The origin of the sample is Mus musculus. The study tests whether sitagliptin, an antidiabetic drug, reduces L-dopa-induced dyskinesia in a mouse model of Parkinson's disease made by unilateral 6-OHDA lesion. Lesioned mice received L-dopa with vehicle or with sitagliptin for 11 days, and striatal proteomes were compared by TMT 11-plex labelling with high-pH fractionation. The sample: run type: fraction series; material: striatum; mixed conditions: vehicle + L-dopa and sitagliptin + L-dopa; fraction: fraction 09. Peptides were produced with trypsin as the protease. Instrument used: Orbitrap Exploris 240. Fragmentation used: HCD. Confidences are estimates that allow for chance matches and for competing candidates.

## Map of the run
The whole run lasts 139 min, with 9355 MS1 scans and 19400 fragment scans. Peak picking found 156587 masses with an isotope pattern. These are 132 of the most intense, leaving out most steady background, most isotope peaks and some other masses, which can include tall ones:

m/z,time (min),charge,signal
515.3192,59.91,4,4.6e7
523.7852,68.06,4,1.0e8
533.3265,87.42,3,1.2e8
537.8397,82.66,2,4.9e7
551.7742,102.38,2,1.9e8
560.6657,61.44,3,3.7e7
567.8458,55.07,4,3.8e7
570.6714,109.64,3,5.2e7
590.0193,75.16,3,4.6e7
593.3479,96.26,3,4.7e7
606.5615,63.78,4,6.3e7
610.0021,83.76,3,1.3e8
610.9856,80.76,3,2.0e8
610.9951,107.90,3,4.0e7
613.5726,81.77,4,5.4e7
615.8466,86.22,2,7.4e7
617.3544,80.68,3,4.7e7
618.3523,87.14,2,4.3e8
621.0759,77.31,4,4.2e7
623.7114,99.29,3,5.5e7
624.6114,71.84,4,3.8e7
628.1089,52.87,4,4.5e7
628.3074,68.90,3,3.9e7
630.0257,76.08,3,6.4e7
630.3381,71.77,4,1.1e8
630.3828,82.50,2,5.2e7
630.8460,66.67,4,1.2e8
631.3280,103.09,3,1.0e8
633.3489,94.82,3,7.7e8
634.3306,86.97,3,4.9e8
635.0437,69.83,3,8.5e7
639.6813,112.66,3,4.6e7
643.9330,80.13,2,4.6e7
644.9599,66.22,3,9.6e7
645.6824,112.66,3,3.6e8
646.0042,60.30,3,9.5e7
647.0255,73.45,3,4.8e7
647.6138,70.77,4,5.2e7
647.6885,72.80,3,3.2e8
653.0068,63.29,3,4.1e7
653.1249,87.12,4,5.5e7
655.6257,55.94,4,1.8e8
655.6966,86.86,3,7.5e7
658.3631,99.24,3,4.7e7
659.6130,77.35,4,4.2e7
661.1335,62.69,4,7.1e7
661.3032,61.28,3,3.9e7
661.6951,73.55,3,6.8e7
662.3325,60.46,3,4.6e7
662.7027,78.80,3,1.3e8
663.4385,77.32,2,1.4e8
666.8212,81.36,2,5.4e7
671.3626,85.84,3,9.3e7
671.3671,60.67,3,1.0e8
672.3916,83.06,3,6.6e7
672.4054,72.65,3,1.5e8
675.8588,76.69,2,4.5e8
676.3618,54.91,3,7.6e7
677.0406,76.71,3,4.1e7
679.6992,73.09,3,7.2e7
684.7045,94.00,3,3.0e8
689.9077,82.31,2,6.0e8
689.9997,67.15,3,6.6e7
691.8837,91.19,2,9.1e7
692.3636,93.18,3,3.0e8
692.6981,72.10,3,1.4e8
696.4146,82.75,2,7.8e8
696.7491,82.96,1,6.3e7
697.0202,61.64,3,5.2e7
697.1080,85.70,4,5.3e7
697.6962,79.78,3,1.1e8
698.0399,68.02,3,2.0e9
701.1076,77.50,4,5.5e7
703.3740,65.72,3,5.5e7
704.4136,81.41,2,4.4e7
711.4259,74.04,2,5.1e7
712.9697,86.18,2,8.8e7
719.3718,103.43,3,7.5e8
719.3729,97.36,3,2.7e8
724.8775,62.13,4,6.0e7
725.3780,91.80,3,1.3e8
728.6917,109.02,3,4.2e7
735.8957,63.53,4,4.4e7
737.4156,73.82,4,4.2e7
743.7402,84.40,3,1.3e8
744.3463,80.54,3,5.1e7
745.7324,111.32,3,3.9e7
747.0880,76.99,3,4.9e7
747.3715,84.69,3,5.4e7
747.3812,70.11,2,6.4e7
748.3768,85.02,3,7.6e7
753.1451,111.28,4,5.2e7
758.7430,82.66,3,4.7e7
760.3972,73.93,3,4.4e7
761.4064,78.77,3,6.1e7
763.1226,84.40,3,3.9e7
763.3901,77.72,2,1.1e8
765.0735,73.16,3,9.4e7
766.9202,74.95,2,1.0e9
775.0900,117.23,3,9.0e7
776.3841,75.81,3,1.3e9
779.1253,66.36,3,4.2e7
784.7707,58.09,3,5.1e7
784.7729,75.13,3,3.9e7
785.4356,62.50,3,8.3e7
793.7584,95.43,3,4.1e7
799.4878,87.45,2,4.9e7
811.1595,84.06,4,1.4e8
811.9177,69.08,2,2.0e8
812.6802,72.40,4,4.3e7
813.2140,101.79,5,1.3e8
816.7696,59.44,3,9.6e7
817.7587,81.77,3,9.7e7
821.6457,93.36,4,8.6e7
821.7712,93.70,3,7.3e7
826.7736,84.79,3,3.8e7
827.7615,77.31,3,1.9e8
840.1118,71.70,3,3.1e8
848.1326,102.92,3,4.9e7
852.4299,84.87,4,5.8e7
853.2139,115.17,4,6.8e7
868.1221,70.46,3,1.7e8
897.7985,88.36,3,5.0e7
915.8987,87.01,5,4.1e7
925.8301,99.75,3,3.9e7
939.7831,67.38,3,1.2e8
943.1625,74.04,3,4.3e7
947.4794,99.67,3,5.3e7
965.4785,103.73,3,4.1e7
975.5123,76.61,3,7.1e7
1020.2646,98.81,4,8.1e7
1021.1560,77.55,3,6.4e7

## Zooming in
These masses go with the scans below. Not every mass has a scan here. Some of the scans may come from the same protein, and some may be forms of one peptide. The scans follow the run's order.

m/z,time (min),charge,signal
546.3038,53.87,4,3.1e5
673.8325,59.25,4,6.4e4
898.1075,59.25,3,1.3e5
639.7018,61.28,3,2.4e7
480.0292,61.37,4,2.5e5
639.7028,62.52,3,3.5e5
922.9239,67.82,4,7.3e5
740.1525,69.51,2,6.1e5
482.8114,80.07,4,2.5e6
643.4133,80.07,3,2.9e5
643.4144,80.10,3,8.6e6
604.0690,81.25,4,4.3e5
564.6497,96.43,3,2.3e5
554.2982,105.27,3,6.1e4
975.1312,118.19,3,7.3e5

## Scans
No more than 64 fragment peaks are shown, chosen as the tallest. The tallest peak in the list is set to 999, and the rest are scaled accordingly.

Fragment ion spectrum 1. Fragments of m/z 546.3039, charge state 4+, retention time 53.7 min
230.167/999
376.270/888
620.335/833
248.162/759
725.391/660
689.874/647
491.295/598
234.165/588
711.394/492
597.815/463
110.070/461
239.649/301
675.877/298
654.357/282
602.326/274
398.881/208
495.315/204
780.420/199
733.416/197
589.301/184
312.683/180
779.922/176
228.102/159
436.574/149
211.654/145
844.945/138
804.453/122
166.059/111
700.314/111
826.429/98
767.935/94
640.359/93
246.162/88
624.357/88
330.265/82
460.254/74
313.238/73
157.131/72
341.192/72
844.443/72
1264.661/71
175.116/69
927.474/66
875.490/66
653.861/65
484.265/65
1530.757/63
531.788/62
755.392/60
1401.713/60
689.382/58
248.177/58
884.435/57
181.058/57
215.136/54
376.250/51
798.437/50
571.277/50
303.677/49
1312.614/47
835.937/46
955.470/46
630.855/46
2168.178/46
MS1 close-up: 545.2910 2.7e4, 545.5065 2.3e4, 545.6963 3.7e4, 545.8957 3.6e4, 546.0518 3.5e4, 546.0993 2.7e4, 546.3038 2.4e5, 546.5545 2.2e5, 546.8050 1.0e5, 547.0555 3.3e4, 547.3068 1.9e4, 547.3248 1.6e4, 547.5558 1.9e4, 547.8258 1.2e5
Best candidate: K(+229.16)HEGLERDLAALEDK(+229.16)
Confidence: low
Not ruled out: (+229.16)-KHEGLERDLAALEDK(+229.16) [low]
Protein: Spectrin alpha chain, non-erythrocytic 1 (Sptan1, P16546)
Labelled peaks, taking the likeliest candidate: 110.070 H immonium | 230.167 intact tag | 239.649 b2-17^2 | 248.162 b2^2 | 303.677 b3-18^2 | 312.683 b3^2 | 330.265 a1 | 341.192 b4^2 | 376.270 y1 | 398.881 b8^3 | 436.574 b9^3 | 460.254 b10^3 | 491.295 y2 | 495.315 b2 | 531.788 b7-17^2 | 589.301 b8-17^2 | 597.815 b8^2 | 602.326 y3-18 | 620.335 y3 | 624.357 b3 | 654.357 b9^2 | 689.874 b10^2 | 725.391 b11^2 | 733.416 y4 | 779.922 y12^2 | 780.420 y12^2 isotope | 804.453 y5 | 835.937 y13-17^2 | 844.443 y13^2 | 844.945 y13^2 isotope | 875.490 y6

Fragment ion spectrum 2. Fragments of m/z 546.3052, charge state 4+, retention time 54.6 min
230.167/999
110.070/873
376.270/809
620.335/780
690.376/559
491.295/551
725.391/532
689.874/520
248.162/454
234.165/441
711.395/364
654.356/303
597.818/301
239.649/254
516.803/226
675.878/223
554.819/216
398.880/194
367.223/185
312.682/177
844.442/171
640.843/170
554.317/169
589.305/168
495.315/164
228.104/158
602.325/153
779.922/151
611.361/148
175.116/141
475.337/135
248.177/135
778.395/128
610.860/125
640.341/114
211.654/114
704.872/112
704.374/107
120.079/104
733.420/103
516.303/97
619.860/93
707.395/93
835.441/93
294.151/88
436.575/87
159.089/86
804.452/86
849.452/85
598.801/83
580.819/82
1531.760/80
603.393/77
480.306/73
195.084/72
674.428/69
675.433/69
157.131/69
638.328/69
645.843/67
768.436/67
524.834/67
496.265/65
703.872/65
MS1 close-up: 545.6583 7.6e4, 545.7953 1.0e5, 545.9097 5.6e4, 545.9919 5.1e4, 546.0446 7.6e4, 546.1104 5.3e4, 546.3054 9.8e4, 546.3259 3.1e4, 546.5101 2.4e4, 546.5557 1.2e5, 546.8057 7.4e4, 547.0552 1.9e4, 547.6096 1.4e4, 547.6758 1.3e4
Best candidate: K(+229.16)HEGLERDLAALEDK(+229.16)
Confidence: medium
Not ruled out: (+229.16)-KHEGLERDLAALEDK(+229.16) [very low]
Protein: Spectrin alpha chain, non-erythrocytic 1 (Sptan1, P16546)
Labelled peaks, taking the likeliest candidate: 110.070 H immonium | 230.167 intact tag | 239.649 b2-17^2 | 248.162 b2^2 | 312.682 b3^2 | 376.270 y1 | 398.880 b8^3 | 436.575 b9^3 | 491.295 y2 | 495.315 b2 | 589.305 b8-17^2 | 597.818 b8^2 | 602.325 y3-18 | 620.335 y3 | 645.843 b9-17^2 | 654.356 b9^2 | 689.874 b10^2 | 690.376 b10^2 isotope | 725.391 b11^2 | 733.420 y4 | 779.922 y12^2 | 804.452 y5 | 835.441 y13-18^2 | 844.442 y13^2

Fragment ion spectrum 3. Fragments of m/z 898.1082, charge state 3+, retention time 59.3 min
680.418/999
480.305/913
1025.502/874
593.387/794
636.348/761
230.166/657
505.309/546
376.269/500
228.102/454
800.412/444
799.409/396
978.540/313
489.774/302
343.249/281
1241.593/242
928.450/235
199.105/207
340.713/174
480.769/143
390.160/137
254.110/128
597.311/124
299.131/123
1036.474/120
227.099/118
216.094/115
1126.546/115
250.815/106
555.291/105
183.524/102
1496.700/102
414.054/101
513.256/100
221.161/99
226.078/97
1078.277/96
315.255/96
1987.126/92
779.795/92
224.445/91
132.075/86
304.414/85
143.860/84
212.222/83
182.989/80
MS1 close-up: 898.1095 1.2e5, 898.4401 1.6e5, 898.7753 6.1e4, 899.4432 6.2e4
Best candidate: (+229.16)-LHISPSNMTNQNTPEYMEK(+229.16)
Confidence: high
Protein: Histone deacetylase 2 (Hdac2, P70288)
Labelled peaks: 199.105 internal TP | 216.094 internal TN | 227.099 internal PE | 230.166 intact tag | 299.131 internal PSN | 315.255 a1 | 340.713 b4^2 | 343.249 b1 | 376.269 y1 | 390.160 internal PEY | 480.305 b2 | 480.769 b7-18^2 | 489.774 b7^2 | 505.309 y2 | 513.256 y6^2 | 555.291 b8^2 | 593.387 b3 | 636.348 y3 | 680.418 b4 | 799.409 y4 | 928.450 y5 | 978.540 b7 | 1025.502 y6 | 1126.546 y7

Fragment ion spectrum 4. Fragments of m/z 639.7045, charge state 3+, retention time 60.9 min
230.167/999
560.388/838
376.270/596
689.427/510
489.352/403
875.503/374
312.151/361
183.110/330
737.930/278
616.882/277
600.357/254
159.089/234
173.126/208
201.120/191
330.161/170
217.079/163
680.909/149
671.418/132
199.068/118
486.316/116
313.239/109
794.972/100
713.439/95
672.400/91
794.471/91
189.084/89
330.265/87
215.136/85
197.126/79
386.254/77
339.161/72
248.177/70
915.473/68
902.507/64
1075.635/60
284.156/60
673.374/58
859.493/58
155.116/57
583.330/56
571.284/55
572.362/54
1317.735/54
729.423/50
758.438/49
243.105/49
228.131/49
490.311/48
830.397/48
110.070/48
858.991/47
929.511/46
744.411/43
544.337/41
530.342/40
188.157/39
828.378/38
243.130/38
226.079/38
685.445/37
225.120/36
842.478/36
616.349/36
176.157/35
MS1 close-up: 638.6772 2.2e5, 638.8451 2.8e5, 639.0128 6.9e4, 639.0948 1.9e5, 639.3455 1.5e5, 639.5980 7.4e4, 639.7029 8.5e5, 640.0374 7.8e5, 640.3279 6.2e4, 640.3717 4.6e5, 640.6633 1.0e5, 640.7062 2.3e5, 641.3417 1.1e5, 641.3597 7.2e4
Best candidate: LSELNQK(+229.16)WEALK(+229.16)
Confidence: high
Protein: Spectrin alpha chain, non-erythrocytic 1 (Sptan1, P16546)
Labelled peaks: 159.089 W immonium | 173.126 a2 | 183.110 b2-18 | 189.084 internal SE-28 | 199.068 internal SE-18 | 201.120 b2 | 215.136 internal EL-28 | 217.079 internal SE | 225.120 internal EL-18 | 228.131 internal LN | 230.167 intact tag | 243.105 internal NQ | 243.130 internal EL | 312.151 b3-18 | 330.161 b3 | 376.270 y1 | 486.316 internal QK(+229.16) | 489.352 y2 | 544.337 internal K(+229.16)W | 560.388 y3 | 600.357 internal NQK(+229.16) | 616.882 y6^2 | 671.418 y4-18 | 672.400 y4-17 | 673.374 internal K(+229.16)WE | 680.909 y7^2 | 689.427 y4 | 713.439 internal LNQK(+229.16) | 729.423 y8-17^2 | 737.930 y8^2 | 744.411 internal K(+229.16)WEA | 794.471 y9^2 | 794.972 y9^2 isotope | 858.991 y10^2 | 859.493 y10^2 isotope | 875.503 y5 | 902.507 y11^2

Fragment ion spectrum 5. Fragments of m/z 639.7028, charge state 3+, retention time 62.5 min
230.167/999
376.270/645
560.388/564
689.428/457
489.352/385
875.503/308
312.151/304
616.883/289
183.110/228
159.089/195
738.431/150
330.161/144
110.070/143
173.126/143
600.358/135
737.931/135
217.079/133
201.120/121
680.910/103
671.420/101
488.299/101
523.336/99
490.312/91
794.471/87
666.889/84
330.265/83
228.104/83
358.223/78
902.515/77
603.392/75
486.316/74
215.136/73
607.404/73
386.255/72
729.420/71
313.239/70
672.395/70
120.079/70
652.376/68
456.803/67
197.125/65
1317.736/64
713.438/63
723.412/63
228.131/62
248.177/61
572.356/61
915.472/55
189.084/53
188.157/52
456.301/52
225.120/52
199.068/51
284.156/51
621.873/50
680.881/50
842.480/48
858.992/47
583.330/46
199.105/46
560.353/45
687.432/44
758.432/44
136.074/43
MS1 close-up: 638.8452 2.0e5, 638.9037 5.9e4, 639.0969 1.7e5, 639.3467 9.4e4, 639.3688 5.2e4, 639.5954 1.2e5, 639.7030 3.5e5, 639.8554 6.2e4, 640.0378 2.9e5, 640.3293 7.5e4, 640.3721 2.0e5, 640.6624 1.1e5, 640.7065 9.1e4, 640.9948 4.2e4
Same precursor as scan 4, but 2 min later. The peaks in common include that scan's y4, y5, y6^2, y7^2, y8^2, y9^2, y10^2 and y11^2.
Best candidate: LSELNQK(+229.16)WEALK(+229.16)
Confidence: high
Protein: Spectrin alpha chain, non-erythrocytic 1 (Sptan1, P16546)
Labelled peaks: 159.089 W immonium | 173.126 a2 | 183.110 b2-18 | 189.084 internal SE-28 | 199.068 internal SE-18 | 201.120 b2 | 217.079 internal SE | 228.131 internal LN | 230.167 intact tag | 312.151 b3-18 | 330.161 b3 | 376.270 y1 | 486.316 internal QK(+229.16) | 489.352 y2 | 560.388 y3 | 600.358 internal NQK(+229.16) | 616.883 y6^2 | 671.420 y4-18 | 672.395 y7-17^2 | 680.910 y7^2 | 689.428 y4 | 713.438 internal LNQK(+229.16) | 729.420 y8-17^2 | 737.931 y8^2 | 738.431 y8^2 isotope | 794.471 y9^2 | 858.992 y10^2 | 875.503 y5 | 902.515 y11^2

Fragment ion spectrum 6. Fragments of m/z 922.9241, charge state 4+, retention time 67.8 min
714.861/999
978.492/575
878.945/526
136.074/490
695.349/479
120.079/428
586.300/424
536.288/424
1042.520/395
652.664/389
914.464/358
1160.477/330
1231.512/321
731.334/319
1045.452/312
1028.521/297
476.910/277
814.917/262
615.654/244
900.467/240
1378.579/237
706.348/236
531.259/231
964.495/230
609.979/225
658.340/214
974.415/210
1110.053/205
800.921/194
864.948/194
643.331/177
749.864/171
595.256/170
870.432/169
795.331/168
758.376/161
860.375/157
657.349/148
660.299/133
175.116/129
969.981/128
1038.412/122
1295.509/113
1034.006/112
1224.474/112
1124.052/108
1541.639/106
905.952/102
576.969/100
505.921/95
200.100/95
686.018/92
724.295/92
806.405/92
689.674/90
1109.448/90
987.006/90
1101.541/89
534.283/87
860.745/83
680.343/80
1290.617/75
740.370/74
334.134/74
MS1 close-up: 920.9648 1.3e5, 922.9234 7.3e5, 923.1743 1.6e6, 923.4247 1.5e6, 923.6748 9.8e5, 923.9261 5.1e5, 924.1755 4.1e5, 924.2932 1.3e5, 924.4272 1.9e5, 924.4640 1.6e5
Best candidate: (+229.16)-ASQRRQDLEDSLQAQQYFADANEAESWM(+15.99)R
Confidence: high
Protein: Spectrin alpha chain, non-erythrocytic 1 (Sptan1, P16546)
Labelled peaks: 120.079 F immonium | 136.074 Y immonium | 175.116 y1 | 200.100 internal QA | 334.134 internal FAD | 476.910 b10^3 | 505.921 b11^3 | 531.259 y4-64 | 536.288 b7^2 | 586.300 b13^3 | 595.256 y4 | 609.979 b14^3 | 652.664 b15^3 | 657.349 b9^2 | 660.299 y5-64 | 695.349 b16^3 | 706.348 b10-17^2 | 714.861 b10^2 | 724.295 y5 | 731.334 y6-64 | 749.864 b11-17^2 | 758.376 b11^2 | 795.331 y6 | 806.405 b12-17^2 | 814.917 b12^2 | 860.375 y7-64 | 860.745 b20^3 | 870.432 b13-17^2 | 878.945 b13^2 | 905.952 b14-17^2 | 914.464 b14^2 | 969.981 b15-17^2 | 974.415 y8-64 | 978.492 b15^2 | 1034.006 b16-17^2 | 1038.412 y8 | 1042.520 b16^2 | 1045.452 y9-64 | 1109.448 y9 | 1124.052 b17^2 | 1160.477 y10-64 | 1224.474 y10 | 1231.512 y11-64 | 1290.617 b20^2 | 1295.509 y11 | 1378.579 y12-64 | 1541.639 y13-64

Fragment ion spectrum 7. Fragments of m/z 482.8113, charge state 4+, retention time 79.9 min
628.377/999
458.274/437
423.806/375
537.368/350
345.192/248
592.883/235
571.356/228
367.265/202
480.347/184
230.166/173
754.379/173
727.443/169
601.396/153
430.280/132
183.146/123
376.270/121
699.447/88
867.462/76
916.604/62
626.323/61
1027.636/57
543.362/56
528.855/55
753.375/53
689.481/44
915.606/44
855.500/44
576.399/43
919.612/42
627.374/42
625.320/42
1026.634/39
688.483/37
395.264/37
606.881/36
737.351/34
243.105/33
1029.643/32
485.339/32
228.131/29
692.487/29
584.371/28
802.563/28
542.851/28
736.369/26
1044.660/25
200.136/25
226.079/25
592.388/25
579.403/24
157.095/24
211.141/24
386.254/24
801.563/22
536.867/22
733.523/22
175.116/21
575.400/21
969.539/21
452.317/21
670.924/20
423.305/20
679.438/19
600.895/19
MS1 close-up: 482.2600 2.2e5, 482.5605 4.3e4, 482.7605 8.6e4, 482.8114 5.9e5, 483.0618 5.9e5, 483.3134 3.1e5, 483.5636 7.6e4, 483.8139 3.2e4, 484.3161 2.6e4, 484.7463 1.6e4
Best candidate: (+229.16)-DLIGVQNLLK(+229.16)K(+229.16)
Confidence: high
Protein: Spectrin alpha chain, non-erythrocytic 1 (Sptan1, P16546)
Labelled peaks: 157.095 internal GV | 200.136 internal VQ-28 | 228.131 internal VQ | 230.166 intact tag | 243.105 internal QN | 345.192 b1 | 367.265 y2^2 | 376.270 y1 | 423.806 y3^2 | 430.280 a2 | 458.274 b2 | 480.347 y4^2 | 528.855 y5-17^2 | 537.368 y5^2 | 543.362 a3 | 571.356 b3 | 592.883 y6-17^2 | 601.396 y6^2 | 628.377 b4 | 670.924 y8-17^2 | 679.438 y8^2 | 699.447 a5 | 727.443 b5 | 733.523 y2 | 855.500 b6 | 969.539 b7

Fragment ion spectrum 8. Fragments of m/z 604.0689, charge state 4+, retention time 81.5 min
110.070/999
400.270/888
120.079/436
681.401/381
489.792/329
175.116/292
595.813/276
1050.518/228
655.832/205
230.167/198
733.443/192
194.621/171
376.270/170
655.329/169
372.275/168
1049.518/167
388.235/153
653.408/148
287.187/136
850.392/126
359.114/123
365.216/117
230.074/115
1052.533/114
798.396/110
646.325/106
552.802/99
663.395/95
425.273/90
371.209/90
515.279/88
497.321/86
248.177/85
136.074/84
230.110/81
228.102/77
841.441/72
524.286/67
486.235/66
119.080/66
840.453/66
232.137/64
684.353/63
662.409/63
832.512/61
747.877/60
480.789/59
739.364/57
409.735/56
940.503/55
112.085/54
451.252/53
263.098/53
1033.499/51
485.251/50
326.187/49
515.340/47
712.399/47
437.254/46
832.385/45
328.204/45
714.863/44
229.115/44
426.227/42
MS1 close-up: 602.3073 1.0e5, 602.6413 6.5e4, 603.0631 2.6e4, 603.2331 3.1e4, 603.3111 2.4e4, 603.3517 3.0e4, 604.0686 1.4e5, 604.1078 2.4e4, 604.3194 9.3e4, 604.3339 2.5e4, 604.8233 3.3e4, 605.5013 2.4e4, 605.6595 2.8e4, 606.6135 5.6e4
Best candidate: (+229.16)-GLPPSHTQFDFVELLDGRR
Confidence: high
Protein: Teneurin-4 (Tenm4, Q3UHK6)
Labelled peaks: 110.070 H immonium | 112.085 R-17 immonium | 120.079 F immonium | 175.116 y1 | 194.621 y3^2 | 229.115 internal VE | 230.110 internal TQ | 230.167 intact tag | 263.098 internal FD | 287.187 b1 | 365.216 y6^2 | 371.209 y3-17 | 372.275 a2 | 388.235 y3 | 400.270 b2 | 409.735 b6^2 | 451.252 b7-18^2 | 485.251 y4-18 | 486.235 y4-17 | 497.321 b3 | 515.279 b8-18^2 | 524.286 b8^2 | 552.802 y9^2 | 646.325 b10-18^2 | 653.408 a5 | 655.329 b10^2 | 655.832 b10^2 isotope | 663.395 b5-18 | 681.401 b5 | 712.399 y6-17 | 739.364 y12-17^2 | 747.877 y12^2 | 798.396 y13^2 | 840.453 y7-18 | 841.441 y7-17 | 940.503 y8-17

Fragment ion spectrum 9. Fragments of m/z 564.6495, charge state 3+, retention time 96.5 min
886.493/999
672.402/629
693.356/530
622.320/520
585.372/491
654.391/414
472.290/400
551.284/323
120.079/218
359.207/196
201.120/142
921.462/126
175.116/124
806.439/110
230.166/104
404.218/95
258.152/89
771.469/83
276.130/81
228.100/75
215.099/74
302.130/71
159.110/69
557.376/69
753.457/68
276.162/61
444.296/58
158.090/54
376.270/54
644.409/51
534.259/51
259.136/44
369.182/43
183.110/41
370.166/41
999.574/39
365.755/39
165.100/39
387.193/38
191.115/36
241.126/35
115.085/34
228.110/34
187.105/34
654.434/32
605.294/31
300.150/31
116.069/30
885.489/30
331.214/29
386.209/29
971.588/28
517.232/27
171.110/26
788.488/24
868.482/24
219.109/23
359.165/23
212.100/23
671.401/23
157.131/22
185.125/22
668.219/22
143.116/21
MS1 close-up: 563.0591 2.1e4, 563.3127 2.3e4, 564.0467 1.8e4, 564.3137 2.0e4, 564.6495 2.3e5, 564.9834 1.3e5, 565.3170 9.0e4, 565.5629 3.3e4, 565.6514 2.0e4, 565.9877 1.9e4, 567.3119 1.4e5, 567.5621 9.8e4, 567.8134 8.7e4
Best candidate: (+229.16)-ELLSVDLAAFQTR
Confidence: high
Protein: mRNA export factor GLE1 (Gle1, Q8R322)
Labelled peaks: 120.079 F immonium | 157.131 internal LA-28 | 158.090 y1-17 | 159.110 internal SV-28 | 175.116 y1 | 183.110 internal LS-18 | 185.125 internal LA | 187.105 internal SV | 191.115 internal AF-28 | 201.120 internal LS | 215.099 internal VD | 219.109 internal AF | 230.166 intact tag | 258.152 y2-18 | 259.136 y2-17 | 276.130 internal FQ | 276.162 y2 | 300.150 internal DLA | 302.130 internal SVD | 331.214 a1 | 359.207 b1 | 386.209 y3-18 | 387.193 y3-17 | 404.218 y3 | 444.296 a2 | 472.290 b2 | 534.259 y4-17 | 551.284 y4 | 557.376 a3 | 585.372 b3 | 605.294 y5-17 | 622.320 y5 | 644.409 a4 | 654.391 b4-18 | 672.402 b4 | 693.356 y6 | 753.457 b5-18 | 771.469 b5 | 806.439 y7 | 868.482 b6-18 | 886.493 b6 | 921.462 y8 | 971.588 a7 | 999.574 b7

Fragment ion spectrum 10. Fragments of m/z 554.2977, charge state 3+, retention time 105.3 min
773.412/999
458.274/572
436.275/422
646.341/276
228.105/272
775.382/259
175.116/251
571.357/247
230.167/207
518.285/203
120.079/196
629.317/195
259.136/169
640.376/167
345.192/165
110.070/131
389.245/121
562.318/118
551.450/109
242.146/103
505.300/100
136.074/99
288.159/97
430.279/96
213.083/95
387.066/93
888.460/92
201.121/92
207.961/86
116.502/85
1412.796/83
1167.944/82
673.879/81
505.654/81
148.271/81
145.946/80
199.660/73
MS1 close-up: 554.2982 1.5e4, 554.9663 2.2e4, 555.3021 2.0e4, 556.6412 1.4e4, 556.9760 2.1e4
Best candidate: (+229.16)-DLLSDLEQEITR
Confidence: high
Protein: mRNA export factor GLE1 (Gle1, Q8R322)
Labelled peaks: 175.116 y1 | 201.121 internal LS | 230.167 intact tag | 259.136 y2-17 | 345.192 b1 | 389.245 y3 | 430.279 a2 | 458.274 b2 | 518.285 y4 | 571.357 b3 | 629.317 y5-17 | 640.376 b4-18 | 646.341 y5 | 773.412 b5 | 775.382 y6 | 888.460 y7

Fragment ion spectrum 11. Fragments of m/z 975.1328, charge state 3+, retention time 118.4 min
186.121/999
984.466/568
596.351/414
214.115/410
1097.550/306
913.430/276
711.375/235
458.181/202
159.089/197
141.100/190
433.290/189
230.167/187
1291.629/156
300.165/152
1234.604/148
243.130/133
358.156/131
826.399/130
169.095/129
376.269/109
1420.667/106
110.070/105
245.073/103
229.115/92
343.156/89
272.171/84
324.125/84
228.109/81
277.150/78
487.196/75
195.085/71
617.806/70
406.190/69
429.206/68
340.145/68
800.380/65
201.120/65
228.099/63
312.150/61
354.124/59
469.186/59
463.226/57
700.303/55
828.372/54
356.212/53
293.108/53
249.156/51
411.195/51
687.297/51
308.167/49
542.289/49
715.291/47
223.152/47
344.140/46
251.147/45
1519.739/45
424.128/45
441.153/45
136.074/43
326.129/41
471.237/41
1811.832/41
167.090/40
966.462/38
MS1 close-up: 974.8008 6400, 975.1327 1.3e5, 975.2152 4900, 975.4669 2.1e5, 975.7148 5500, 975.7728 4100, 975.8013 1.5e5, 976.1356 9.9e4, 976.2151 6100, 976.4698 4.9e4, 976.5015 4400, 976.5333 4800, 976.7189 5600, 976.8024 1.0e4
Best candidate: NVEDIELWLYEVEGHLASDDYGK(+229.16)
Confidence: high
Protein: Spectrin alpha chain, non-erythrocytic 1 (Sptan1, P16546)
Labelled peaks: 110.070 H immonium | 136.074 Y immonium | 159.089 W immonium | 167.090 internal GH-28 | 186.121 a2 | 195.085 internal GH | 201.120 internal VE-28 | 214.115 b2 | 223.152 internal HL-28 | 229.115 internal VE | 230.167 intact tag | 243.130 internal IE | 245.073 internal ED | 249.156 internal LY-28 | 251.147 internal HL | 272.171 internal LW-28 | 277.150 internal LY | 293.108 internal YE | 300.165 internal LW | 308.167 internal GHL | 324.125 internal EGH | 326.129 b3-17 | 340.145 internal EDI-18 | 343.156 b3 | 344.140 internal VED | 356.212 internal IEL | 358.156 internal EDI | 376.269 y1 | 406.190 internal LYE | 411.195 internal ELW-18 | 429.206 internal ELW | 433.290 y2 | 441.153 b4-17 | 458.181 b4 | 463.226 internal WLY | 471.237 internal DIEL | 487.196 internal EDIE | 542.289 internal IELW | 596.351 y3 | 617.806 y9^2 | 700.303 b6 | 711.375 y4 | 826.399 y5 | 913.430 y6 | 966.462 y7-18 | 984.466 y7 | 1097.550 y8 | 1234.604 y9 | 1291.629 y10 | 1420.667 y11 | 1519.739 y12 | 1811.832 y14

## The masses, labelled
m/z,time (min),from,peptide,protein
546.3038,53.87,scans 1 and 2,K(+229.16)HEGLERDLAALEDK(+229.16) (site uncertain),Sptan1
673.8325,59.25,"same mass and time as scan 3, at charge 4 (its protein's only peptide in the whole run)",(+229.16)-LHISPSNMTNQNTPEYMEK(+229.16),Hdac2 (rests on one peptide)
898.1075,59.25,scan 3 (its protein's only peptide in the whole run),(+229.16)-LHISPSNMTNQNTPEYMEK(+229.16),Hdac2 (rests on one peptide)
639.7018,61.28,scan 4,LSELNQK(+229.16)WEALK(+229.16),Sptan1
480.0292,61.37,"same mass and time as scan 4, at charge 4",LSELNQK(+229.16)WEALK(+229.16),Sptan1
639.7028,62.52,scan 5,LSELNQK(+229.16)WEALK(+229.16),Sptan1
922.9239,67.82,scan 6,(+229.16)-ASQRRQDLEDSLQAQQYFADANEAESWM(+15.99)R,Sptan1
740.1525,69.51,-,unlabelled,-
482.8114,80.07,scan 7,(+229.16)-DLIGVQNLLK(+229.16)K(+229.16),Sptan1
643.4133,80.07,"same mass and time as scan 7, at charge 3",(+229.16)-DLIGVQNLLK(+229.16)K(+229.16),Sptan1
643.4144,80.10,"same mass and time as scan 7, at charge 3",(+229.16)-DLIGVQNLLK(+229.16)K(+229.16),Sptan1
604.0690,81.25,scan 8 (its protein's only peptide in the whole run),(+229.16)-GLPPSHTQFDFVELLDGRR,Tenm4 (rests on one peptide)
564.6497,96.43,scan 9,(+229.16)-ELLSVDLAAFQTR,Gle1
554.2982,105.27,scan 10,(+229.16)-DLLSDLEQEITR,Gle1
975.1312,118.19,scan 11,NVEDIELWLYEVEGHLASDDYGK(+229.16),Sptan1

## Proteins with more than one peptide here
- Scans 1, 2, 4, 5, 6, 7 and 11: 5 peptides of Spectrin alpha chain, non-erythrocytic 1 (Sptan1, P16546). These scans cover residues 296-310, 686-708, 815-825, 865-876 and 879-907 of its 2472 residues.
- Scans 9 and 10: 2 peptides of mRNA export factor GLE1 (Gle1, Q8R322). These scans cover residues 272-284 and 322-333 of its 699 residues.